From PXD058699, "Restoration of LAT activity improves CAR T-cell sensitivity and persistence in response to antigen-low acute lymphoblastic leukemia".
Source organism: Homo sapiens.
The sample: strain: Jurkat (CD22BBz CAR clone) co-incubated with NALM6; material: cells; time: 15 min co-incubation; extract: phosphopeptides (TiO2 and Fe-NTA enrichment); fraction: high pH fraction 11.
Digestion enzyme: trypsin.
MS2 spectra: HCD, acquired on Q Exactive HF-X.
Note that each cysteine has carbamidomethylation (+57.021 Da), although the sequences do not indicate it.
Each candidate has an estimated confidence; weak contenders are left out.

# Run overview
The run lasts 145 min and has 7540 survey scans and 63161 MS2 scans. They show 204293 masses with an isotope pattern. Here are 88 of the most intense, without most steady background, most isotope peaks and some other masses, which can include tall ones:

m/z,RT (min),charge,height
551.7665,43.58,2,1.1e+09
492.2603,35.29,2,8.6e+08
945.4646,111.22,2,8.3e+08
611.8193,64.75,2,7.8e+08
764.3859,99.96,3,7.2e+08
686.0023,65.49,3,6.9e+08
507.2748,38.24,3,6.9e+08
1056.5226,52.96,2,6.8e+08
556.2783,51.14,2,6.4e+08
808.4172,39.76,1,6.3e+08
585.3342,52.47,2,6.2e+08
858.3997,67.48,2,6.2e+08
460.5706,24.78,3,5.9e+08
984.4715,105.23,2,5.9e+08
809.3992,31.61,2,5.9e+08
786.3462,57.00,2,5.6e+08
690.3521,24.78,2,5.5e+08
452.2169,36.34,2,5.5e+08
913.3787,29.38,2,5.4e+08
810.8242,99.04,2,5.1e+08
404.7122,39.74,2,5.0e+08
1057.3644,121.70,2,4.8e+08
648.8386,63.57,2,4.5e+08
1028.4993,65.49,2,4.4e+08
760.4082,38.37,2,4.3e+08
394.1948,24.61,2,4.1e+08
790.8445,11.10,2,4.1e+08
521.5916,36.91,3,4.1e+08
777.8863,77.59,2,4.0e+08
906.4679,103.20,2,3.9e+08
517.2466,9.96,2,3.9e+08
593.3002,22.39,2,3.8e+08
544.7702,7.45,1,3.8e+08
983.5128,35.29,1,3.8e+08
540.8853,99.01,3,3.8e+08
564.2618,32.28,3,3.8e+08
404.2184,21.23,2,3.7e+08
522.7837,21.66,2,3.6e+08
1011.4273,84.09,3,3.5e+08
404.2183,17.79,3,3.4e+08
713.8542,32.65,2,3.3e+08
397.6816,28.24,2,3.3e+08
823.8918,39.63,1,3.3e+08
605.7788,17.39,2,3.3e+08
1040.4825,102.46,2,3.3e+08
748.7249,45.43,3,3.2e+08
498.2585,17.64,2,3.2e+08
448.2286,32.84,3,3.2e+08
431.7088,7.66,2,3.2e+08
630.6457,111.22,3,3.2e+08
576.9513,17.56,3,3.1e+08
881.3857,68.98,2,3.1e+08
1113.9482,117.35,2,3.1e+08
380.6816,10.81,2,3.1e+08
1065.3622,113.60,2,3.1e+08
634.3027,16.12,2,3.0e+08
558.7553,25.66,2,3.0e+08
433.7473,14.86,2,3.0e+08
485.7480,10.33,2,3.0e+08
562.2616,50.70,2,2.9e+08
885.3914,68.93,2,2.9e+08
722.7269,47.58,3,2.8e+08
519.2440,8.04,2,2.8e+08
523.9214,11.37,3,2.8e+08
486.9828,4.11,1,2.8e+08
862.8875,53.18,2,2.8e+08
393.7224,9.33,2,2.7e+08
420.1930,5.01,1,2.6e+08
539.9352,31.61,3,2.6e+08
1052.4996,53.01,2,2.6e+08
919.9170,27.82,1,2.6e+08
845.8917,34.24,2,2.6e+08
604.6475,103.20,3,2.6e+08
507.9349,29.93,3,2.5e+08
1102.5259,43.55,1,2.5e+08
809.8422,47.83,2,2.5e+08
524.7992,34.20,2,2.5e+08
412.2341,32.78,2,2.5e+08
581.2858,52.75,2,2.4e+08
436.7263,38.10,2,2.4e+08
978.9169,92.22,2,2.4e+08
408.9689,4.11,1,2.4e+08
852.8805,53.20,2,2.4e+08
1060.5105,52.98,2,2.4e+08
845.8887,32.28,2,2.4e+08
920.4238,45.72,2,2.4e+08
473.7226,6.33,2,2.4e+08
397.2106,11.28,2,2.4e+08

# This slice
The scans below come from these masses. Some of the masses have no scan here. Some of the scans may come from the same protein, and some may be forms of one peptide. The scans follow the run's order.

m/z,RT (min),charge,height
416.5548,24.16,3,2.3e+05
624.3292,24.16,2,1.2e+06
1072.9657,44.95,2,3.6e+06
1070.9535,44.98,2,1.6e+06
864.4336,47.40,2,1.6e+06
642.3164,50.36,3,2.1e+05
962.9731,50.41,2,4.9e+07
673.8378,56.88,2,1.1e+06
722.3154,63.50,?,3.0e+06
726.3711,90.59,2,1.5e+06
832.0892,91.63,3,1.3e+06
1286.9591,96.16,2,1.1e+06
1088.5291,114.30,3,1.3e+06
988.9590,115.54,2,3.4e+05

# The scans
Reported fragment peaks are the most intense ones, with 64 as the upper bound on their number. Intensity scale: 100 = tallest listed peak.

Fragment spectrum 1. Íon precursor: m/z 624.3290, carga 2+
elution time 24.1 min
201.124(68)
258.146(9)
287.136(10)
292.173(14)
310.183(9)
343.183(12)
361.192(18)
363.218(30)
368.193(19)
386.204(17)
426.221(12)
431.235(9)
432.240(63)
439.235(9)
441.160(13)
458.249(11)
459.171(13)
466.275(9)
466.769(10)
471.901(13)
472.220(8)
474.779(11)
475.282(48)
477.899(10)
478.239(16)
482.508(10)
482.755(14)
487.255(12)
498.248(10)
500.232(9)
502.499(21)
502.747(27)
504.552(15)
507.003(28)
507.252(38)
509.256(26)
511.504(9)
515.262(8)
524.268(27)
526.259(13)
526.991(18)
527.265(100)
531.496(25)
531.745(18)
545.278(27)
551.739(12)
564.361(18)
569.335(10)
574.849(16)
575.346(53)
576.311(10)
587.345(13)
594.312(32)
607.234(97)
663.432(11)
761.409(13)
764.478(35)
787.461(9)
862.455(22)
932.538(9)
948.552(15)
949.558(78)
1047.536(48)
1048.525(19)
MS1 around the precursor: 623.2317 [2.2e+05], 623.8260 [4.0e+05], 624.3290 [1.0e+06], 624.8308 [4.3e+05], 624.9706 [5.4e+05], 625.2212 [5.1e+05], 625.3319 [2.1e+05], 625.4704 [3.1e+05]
Peaks accounted for:
- y3, 363.218
- y6, 761.409
- y7, 862.455
- y9, 1047.536
- y9^2+, 524.268
- b2, 201.124
- b3, 258.146
- b4, 386.204
- b5, 487.255
- y4-98, 432.240
- y5-98, 564.361
- y6-98, 663.432
- y7-98, 764.478
- y9-98, 949.558
- y9-98^2+, 475.282
- y9-18^2+, 515.262
- b4-18, 368.193
- b8-98, 787.461
- parent-98^2+, 575.346
- int GQT, 287.136
Proposed peptides:
#1 TVGQTVK[+4.0251]S[+79.9663]PDK[+4.0251] (very high)
Source protein: KATNB1-like protein 1 (KATNBL1, Q9H079)

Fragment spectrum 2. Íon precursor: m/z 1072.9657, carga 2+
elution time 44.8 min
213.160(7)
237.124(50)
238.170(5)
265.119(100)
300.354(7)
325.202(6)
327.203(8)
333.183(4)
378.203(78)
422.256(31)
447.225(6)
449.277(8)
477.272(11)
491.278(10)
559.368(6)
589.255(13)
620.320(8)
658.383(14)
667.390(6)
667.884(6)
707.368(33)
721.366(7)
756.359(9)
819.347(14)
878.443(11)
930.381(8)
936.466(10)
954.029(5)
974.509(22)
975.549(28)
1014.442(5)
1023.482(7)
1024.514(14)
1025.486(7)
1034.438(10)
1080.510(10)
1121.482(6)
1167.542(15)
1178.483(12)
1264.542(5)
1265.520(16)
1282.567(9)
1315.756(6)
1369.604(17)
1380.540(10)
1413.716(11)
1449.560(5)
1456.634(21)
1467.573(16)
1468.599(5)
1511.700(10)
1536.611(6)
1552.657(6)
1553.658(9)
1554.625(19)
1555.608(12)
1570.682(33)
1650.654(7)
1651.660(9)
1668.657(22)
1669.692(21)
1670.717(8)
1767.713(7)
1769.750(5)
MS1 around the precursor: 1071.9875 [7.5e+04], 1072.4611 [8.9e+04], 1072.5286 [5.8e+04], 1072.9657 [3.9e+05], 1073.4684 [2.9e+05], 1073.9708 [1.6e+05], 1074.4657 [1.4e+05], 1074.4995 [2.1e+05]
Peaks accounted for:
- y2, 238.170
- y3, 325.202
- y4, 422.256
- y5, 589.255
- y7, 819.347
- y9, 1034.438
- y10, 1121.482
- y11, 1178.483
- y12, 1265.520
- y13, 1380.540
- y14, 1467.573
- y15, 1554.625
- y16, 1668.657
- y17, 1767.713
- b2, 265.119
- b3, 378.203
- b4, 477.272
- y5-98, 491.278
- y6-98, 620.320
- y7-98, 721.366
- y8-17, 930.381
- y9-98, 936.466
- y10-98, 1023.482
- y11-98, 1080.510
- y12-98, 1167.542
- y13-98, 1282.567
- y14-98, 1369.604
- y14-18, 1449.560
- y15-98, 1456.634
- y15-18, 1536.611
- y16-98, 1570.682
- y16-18, 1650.654
- a2, 237.124
- a4, 449.277
- int LV, 213.160
- int LVN, 327.203
- y16-18 iso1, 1651.660
Proposed peptides:
#1 TYLVNSSDSGSSQTES[+79.9663]PSSK[+4.0251] (very high)
Source protein: KATNB1-like protein 1 (KATNBL1, Q9H079)

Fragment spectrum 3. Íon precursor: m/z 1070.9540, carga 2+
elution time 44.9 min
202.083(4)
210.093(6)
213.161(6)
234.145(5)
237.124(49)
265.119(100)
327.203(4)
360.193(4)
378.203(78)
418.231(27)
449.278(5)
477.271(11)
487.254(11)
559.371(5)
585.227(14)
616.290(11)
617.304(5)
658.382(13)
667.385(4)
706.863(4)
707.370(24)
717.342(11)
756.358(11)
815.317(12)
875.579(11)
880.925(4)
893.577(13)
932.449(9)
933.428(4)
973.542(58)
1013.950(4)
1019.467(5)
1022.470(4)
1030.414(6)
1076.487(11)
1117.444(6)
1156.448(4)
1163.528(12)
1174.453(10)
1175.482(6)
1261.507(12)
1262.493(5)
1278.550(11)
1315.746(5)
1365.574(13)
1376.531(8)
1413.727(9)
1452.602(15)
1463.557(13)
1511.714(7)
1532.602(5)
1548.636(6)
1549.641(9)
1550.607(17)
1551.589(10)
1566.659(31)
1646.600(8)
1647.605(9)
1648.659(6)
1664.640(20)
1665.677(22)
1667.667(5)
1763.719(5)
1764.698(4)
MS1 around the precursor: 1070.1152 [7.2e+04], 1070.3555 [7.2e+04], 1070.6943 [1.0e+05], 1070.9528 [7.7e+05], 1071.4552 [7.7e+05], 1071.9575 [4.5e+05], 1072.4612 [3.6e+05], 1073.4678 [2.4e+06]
Relative to scan 2, the neutral mass is about 4.02 Da lighter. Shared peaks include scan 2's b2, b3 and b4. Shifted by that mass: that scan's y2 to 234.145, y4 to 418.231, y5 to 585.227, y7 to 815.317, y9 to 1030.414.
Peaks accounted for:
- y2, 234.145
- y4, 418.231
- y5, 585.227
- y7, 815.317
- y9, 1030.414
- y10, 1117.444
- y11, 1174.453
- y12, 1261.507
- y13, 1376.531
- y14, 1463.557
- y15, 1550.607
- y16, 1664.640
- y17, 1763.719
- b2, 265.119
- b3, 378.203
- b4, 477.271
- y5-98, 487.254
- y6-98, 616.290
- y7-98, 717.342
- y9-98, 932.449
- y10-98, 1019.467
- y11-98, 1076.487
- y11-18, 1156.448
- y12-98, 1163.528
- y13-98, 1278.550
- y14-98, 1365.574
- y15-98, 1452.602
- y15-18, 1532.602
- y16-98, 1566.659
- y16-18, 1646.600
- y16-17, 1647.605
- b3-18, 360.193
- a2, 237.124
- a4, 449.278
- int NS, 202.083
- int LV, 213.161
- int LVN, 327.203
Proposed peptides:
#1 TYLVNSSDSGSSQTES[+79.9663]PSSK (very high)
Source protein: KATNB1-like protein 1 (KATNBL1, Q9H079)

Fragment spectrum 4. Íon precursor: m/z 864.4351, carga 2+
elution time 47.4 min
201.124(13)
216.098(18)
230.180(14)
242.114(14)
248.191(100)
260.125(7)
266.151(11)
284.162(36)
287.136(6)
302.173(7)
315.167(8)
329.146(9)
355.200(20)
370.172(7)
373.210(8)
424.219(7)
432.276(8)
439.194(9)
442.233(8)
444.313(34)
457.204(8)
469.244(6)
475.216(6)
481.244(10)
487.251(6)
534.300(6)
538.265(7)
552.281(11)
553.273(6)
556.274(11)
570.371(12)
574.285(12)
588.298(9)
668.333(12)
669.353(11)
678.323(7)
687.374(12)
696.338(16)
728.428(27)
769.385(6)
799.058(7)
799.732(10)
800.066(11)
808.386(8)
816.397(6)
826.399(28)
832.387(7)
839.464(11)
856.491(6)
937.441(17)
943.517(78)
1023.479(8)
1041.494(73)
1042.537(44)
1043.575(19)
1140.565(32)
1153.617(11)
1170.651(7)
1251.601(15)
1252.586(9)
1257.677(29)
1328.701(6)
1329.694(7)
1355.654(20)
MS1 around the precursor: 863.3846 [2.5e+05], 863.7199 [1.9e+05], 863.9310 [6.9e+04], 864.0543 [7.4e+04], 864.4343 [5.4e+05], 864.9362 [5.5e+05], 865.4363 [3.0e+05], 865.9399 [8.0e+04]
Peaks accounted for:
- y2, 248.191
- y4, 444.313
- y6, 668.333
- y7, 769.385
- y8, 826.399
- y10, 1041.494
- y11, 1140.565
- y13, 1355.654
- y13^2+, 678.323
- b2, 201.124
- b3, 302.173
- b4, 373.210
- b6, 588.298
- b7, 687.374
- y2-18, 230.180
- y8-98, 728.428
- y8-18, 808.386
- y9-98, 856.491
- y9-17, 937.441
- y10-98, 943.517
- y10-18, 1023.479
- y12-98, 1170.651
- y12-17, 1251.601
- y13-98, 1257.677
- y14-98, 1328.701
- b3-18, 284.162
- b4-18, 355.200
- b5-18, 442.233
- b7-18, 669.353
- int SQ, 216.098
- int STA-18, 242.114
- int STA, 260.125
- int ASQ, 287.136
- int SQV, 315.167
- y14-98 iso1, 1329.694
Proposed peptides:
#1 ISTASQVSQGTGS[+79.9663]PVPK[+4.0251] (very high)
Source protein: YEATS domain-containing protein 2 (YEATS2, Q9ULM3)

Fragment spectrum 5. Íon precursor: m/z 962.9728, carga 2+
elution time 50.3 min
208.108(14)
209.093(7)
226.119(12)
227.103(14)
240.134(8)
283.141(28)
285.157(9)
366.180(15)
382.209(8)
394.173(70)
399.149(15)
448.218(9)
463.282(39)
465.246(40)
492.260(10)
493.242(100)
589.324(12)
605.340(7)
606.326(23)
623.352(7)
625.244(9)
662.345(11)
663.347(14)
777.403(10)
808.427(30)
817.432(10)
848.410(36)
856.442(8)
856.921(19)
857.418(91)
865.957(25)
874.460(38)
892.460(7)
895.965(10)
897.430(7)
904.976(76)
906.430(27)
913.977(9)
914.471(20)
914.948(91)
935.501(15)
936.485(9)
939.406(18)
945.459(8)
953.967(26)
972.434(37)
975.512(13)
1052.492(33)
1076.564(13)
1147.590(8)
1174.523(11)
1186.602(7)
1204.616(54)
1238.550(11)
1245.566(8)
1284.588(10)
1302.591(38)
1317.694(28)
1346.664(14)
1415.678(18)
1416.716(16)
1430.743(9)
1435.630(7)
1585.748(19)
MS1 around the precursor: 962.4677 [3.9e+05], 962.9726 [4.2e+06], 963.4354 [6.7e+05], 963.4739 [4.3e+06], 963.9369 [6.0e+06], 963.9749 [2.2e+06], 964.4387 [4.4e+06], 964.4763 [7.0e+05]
Peaks accounted for:
- y4, 463.282
- y9, 972.434
- y11, 1174.523
- y12, 1245.566
- y13, 1302.591
- y14, 1415.678
- b2, 226.119
- b3, 283.141
- b6, 623.352
- y6-98, 589.324
- y8-98, 777.403
- y9-98, 874.460
- y10-98, 975.512
- y11-98, 1076.564
- y12-98, 1147.590
- y13-98, 1204.616
- y13-18, 1284.588
- y14-98, 1317.694
- b2-18, 208.108
- b2-17, 209.093
- b4-17, 394.173
- b5-18, 492.260
- b5-17, 493.242
- b6-18, 605.340
- b6-17, 606.326
- b7-17, 663.347
- b10-18, 935.501
- b10-17, 936.485
- parent-98^2+, 913.977
- parent-18^2+, 953.967
- int GQV, 285.157
- int PGQV, 382.209
Proposed peptides:
#1 QPGQVIGATTPSTGS[+79.9663]PTNK[+4.0251] (high)
Source protein: YEATS domain-containing protein 2 (YEATS2, Q9ULM3)

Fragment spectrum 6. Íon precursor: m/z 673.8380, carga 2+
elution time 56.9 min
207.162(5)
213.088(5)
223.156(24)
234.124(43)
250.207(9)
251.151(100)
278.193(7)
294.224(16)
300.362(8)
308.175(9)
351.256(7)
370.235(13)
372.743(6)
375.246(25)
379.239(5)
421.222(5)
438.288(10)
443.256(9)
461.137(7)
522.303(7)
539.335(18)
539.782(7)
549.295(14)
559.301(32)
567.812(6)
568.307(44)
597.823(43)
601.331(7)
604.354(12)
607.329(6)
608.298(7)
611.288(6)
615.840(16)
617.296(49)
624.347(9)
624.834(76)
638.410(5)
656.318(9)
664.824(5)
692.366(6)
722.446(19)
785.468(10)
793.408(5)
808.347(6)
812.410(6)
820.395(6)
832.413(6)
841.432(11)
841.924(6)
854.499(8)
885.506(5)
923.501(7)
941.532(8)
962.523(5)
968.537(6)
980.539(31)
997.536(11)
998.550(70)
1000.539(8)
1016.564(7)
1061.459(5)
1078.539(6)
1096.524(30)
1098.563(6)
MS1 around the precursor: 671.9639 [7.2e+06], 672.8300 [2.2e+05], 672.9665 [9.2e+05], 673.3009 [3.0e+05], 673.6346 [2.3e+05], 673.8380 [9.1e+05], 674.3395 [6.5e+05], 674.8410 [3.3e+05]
Peaks accounted for:
- y2, 250.207
- y3, 351.256
- y4, 438.288
- y5, 539.335
- y6, 638.410
- y7, 785.468
- y10, 1096.524
- y11^2+, 617.296
- b2, 251.151
- b3, 308.175
- b7, 808.347
- y5-17, 522.303
- y8-98, 854.499
- y9-98, 941.532
- y10-98, 998.550
- y11-98^2+, 568.307
- b11-98, 1098.563
- a2, 223.156
Proposed peptides:
#1 IHGSS[+79.9663]FVTSTVK[+4.0251] (moderate)
#2 IHGS[+79.9663]SFVTSTVK[+4.0251] (very low)
Positional isomers that this scan does not fully resolve.
Source protein: YEATS domain-containing protein 2 (YEATS2, Q9ULM3)

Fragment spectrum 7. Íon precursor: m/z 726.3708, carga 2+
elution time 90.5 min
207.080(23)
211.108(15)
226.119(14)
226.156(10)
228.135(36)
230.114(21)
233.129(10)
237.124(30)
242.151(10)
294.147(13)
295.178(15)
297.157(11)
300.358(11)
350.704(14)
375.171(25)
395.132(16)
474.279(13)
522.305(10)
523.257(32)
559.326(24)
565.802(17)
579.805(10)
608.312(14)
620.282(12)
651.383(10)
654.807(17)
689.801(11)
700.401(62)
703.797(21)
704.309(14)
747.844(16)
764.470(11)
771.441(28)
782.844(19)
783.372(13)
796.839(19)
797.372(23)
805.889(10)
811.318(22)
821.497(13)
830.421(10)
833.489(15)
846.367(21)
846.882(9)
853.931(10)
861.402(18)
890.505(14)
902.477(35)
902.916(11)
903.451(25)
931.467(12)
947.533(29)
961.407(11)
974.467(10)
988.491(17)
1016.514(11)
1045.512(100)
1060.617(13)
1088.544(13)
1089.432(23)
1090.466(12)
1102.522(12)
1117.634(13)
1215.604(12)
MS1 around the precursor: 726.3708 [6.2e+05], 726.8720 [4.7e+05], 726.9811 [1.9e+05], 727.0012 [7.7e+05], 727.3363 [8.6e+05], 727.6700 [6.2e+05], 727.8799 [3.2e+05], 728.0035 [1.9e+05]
Peaks accounted for:
- y2, 237.124
- y3, 294.147
- b2, 228.135
- b3, 395.132
- b5, 620.282
- b7, 830.421
- b8, 931.467
- b9, 988.491
- b10, 1045.512
- b10^2+, 523.257
- b11^2+, 579.805
- b12^2+, 608.312
- b2-17, 211.108
- b3-98, 297.157
- b5-98, 522.305
- b8-98, 833.489
- b9-98, 890.505
- b10-98, 947.533
- b11-98, 1060.617
- b12-98, 1117.634
- b12-98^2+, 559.326
- int LGA, 242.151
Proposed peptides:
#1 VQS[+79.9663]PKPITGGLGAF (very high)
Source protein: YEATS domain-containing protein 2 (YEATS2, Q9ULM3)

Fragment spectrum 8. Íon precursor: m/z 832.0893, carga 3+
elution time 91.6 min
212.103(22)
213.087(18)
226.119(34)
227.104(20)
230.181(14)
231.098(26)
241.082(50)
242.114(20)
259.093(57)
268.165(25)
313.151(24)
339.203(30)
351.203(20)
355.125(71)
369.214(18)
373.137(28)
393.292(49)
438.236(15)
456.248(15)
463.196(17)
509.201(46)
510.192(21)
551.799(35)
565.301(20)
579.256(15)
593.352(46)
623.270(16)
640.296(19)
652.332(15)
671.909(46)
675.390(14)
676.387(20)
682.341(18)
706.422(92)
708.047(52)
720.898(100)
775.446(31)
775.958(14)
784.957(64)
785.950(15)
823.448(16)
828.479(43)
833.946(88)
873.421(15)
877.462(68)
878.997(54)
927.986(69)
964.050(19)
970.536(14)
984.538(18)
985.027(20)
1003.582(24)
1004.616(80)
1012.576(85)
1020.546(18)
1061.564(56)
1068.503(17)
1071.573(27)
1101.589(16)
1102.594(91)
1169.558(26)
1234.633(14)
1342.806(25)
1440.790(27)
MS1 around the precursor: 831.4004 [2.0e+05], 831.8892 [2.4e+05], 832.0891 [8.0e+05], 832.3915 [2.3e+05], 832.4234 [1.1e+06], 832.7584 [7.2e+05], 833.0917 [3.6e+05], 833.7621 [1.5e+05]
Peaks accounted for:
- y3, 393.292
- y6, 706.422
- y7, 873.421
- y9, 1102.594
- y9^2+, 551.799
- y12, 1440.790
- y12^2+, 720.898
- y14^2+, 833.946
- y15^2+, 877.462
- y16^2+, 927.986
- y17^2+, 984.538
- y19^2+, 1061.564
- y19^3+, 708.047
- b2, 259.093
- b3, 373.137
- b6, 640.296
- y7-98, 775.446
- y9-98, 1004.616
- y12-98, 1342.806
- y12-98^2+, 671.909
- y14-98^2+, 784.957
- y15-98^2+, 828.479
- y16-98^2+, 878.997
- y18-98^2+, 964.050
- y19-98^2+, 1012.576
- b2-18, 241.082
- b3-18, 355.125
- b5-18, 509.201
- b6-17, 623.270
- a2, 231.098
- int NP, 212.103
- int PQ, 226.119
- int PE, 227.104
- int PK[+4.0251], 230.181
- int PGL, 268.165
- int PQL, 339.203
- int PGLT, 369.214
- int PGLTS, 456.248
- int PEPQL, 565.301
Proposed peptides:
#1 EENPGLTSPEPQLPK[+4.0251]S[+79.9663]PTDLVR[+6.0201] (very high)
Source protein: Zinc finger and SCAN domain-containing protein 5A (ZSCAN5A, Q9BUG6)

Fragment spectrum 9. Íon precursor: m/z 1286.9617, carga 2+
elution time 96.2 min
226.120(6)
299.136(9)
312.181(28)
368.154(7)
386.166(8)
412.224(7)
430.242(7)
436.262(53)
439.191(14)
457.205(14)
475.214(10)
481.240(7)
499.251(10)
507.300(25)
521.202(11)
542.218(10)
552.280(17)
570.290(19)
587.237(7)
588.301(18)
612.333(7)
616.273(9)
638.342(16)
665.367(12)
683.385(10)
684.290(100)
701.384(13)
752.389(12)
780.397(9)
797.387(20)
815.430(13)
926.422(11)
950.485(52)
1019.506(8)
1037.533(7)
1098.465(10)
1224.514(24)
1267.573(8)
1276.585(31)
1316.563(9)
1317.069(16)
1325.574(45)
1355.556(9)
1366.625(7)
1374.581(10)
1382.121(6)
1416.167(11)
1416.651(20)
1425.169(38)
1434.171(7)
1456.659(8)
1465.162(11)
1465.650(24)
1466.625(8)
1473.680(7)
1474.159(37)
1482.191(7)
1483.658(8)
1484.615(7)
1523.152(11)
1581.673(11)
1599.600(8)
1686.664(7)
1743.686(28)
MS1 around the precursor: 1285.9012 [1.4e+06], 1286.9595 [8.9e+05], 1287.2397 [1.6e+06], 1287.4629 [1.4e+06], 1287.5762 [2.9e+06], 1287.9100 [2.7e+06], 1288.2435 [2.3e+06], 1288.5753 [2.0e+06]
Peaks accounted for:
- y2, 312.181
- y4, 587.237
- y5, 684.290
- y6, 797.387
- y7, 926.422
- y9, 1098.465
- y11-98, 1224.514
- y12-98, 1355.556
- y14-98, 1599.600
- y15-98, 1686.664
- y16-98, 1743.686
- b5-98, 521.202
Proposed peptides:
#1 S[+79.9663]NSSYLGSDEMGS[+79.9663]GDELPCDMR[+6.0201] (moderate)
#2 SNSS[+79.9663]YLGSDEMGS[+79.9663]GDELPCDMR[+6.0201] (very low)
#3 SNS[+79.9663]SYLGSDEMGS[+79.9663]GDELPCDMR[+6.0201] (very low)
Positional isomers that this scan does not fully resolve.
Source protein: Phosphatidylinositol 3,4,5-trisphosphate-dependent Rac exchanger 1 protein (PREX1, Q8TCU6)

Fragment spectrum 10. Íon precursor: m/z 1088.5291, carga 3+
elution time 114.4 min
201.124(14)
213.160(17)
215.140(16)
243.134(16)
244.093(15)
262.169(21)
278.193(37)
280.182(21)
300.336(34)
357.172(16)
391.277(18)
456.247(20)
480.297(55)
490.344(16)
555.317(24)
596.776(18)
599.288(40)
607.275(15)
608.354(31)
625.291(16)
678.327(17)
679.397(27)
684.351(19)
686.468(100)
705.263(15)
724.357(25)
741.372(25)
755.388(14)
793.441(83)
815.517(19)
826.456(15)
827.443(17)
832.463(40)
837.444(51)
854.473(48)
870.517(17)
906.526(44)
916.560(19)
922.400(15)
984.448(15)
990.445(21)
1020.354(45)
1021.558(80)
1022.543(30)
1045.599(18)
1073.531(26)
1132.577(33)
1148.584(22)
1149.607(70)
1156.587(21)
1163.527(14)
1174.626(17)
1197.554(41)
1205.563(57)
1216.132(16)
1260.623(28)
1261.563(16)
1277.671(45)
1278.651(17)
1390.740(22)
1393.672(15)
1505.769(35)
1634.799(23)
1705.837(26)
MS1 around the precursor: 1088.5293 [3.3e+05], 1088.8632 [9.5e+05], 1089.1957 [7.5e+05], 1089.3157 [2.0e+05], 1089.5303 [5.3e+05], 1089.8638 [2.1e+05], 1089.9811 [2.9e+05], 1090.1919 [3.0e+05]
Peaks accounted for:
- y2, 280.182
- y4, 480.297
- y5, 608.354
- y6, 679.397
- y7, 793.441
- y8, 906.526
- y9, 1021.558
- y10, 1149.607
- y11, 1277.671
- y12, 1390.740
- y13, 1505.769
- y14, 1634.799
- y15, 1705.837
- y20^2+, 1073.531
- y22^2+, 1205.563
- b2, 213.160
- b4, 456.247
- b5, 555.317
- b6, 684.351
- b7, 741.372
- b8, 854.473
- y2-18, 262.169
- y10-17, 1132.577
- y11-17, 1260.623
- y22-98^2+, 1156.587
- b7-17, 724.357
- b8-17, 837.444
- b11-18, 1197.554
- b12-98, 1174.626
- int SL, 201.124
- int LE-28, 215.140
- int LE, 243.134
- int EN, 244.093
Proposed peptides:
#1 VLENVEGLPS[+79.9663]PGSQAAEDLQQDINAQSLEK[+4.0251] (high)
#2 VLENVEGLPSPGS[+79.9663]QAAEDLQQDINAQSLEK[+4.0251] (very low)
Positional isomers that this scan does not fully resolve.
Source protein: Phosphatidylinositol 3,4,5-trisphosphate-dependent Rac exchanger 1 protein (PREX1, Q8TCU6)

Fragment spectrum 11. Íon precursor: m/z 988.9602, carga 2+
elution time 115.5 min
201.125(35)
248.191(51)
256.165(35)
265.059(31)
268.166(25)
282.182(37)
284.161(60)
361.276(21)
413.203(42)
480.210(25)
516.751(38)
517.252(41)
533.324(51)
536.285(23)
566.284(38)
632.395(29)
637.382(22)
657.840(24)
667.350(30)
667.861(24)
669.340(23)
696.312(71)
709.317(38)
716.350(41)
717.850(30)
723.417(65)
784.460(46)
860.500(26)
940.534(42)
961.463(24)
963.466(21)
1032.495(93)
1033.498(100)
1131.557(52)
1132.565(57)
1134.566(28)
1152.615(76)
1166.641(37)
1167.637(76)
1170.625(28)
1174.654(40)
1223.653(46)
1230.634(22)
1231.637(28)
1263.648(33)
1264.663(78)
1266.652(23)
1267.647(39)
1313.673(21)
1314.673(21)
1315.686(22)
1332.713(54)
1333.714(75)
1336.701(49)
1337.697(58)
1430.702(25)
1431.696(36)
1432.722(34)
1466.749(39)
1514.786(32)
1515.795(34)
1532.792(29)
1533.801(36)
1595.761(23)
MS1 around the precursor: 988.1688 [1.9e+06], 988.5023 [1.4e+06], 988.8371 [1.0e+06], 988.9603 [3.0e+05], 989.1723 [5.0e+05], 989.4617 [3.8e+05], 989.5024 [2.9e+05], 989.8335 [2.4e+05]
Peaks accounted for:
- y2, 248.191
- y3, 361.276
- y5, 533.324
- y6, 632.395
- y8, 860.500
- y10, 1152.615
- y11, 1223.653
- y12, 1337.697
- y12^2+, 669.340
- y13, 1466.749
- y14, 1595.761
- b3-98, 284.161
- b4-98, 413.203
Proposed peptides:
#1 S[+79.9663]TLEENAYEDIVGDLPK[+4.0251] (moderate)
#2 ST[+79.9663]LEENAYEDIVGDLPK[+4.0251] (very low)
Positional isomers that this scan does not fully resolve.
Source protein: DENN domain-containing protein 2B (DENND2B, P78524)

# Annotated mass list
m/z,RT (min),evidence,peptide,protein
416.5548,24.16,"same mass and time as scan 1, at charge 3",TVGQTVK[+4.0251]S[+79.9663]PDK[+4.0251],KATNBL1
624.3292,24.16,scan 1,TVGQTVK[+4.0251]S[+79.9663]PDK[+4.0251],KATNBL1
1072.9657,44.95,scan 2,TYLVNSSDSGSSQTES[+79.9663]PSSK[+4.0251],KATNBL1
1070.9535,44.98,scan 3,TYLVNSSDSGSSQTES[+79.9663]PSSK,KATNBL1
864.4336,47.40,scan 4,ISTASQVSQGTGS[+79.9663]PVPK[+4.0251],YEATS2
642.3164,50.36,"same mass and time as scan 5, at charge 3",QPGQVIGATTPSTGS[+79.9663]PTNK[+4.0251],YEATS2
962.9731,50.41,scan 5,QPGQVIGATTPSTGS[+79.9663]PTNK[+4.0251],YEATS2
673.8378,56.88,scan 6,IHGSS[+79.9663]FVTSTVK[+4.0251] (site uncertain),YEATS2
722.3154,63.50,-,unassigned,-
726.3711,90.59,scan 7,VQS[+79.9663]PKPITGGLGAF,YEATS2
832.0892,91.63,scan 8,EENPGLTSPEPQLPK[+4.0251]S[+79.9663]PTDLVR[+6.0201],ZSCAN5A
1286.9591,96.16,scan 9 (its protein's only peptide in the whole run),S[+79.9663]NSSYLGSDEMGS[+79.9663]GDELPCDMR[+6.0201] (site uncertain),PREX1 (rests on one peptide)
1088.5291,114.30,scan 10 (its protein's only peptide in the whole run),VLENVEGLPS[+79.9663]PGSQAAEDLQQDINAQSLEK[+4.0251] (site uncertain),PREX1 (rests on one peptide)
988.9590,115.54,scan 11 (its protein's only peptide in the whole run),S[+79.9663]TLEENAYEDIVGDLPK[+4.0251] (site uncertain),DENND2B (rests on one peptide)

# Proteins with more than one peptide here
- Scans 1, 2 and 3: 2 peptides of KATNB1-like protein 1 (KATNBL1, Q9H079). These scans cover residues 54-64 and 120-139 of its 304 residues.
- Scans 4, 5, 6 and 7: 4 peptides of YEATS domain-containing protein 2 (YEATS2, Q9ULM3). These scans cover residues 505-552 and 573-586 of its 1422 residues.
- Scans 9 and 10: 2 peptides of Phosphatidylinositol 3,4,5-trisphosphate-dependent Rac exchanger 1 protein (PREX1, Q8TCU6). These scans cover residues 1188-1209 and 1471-1500 of its 1659 residues.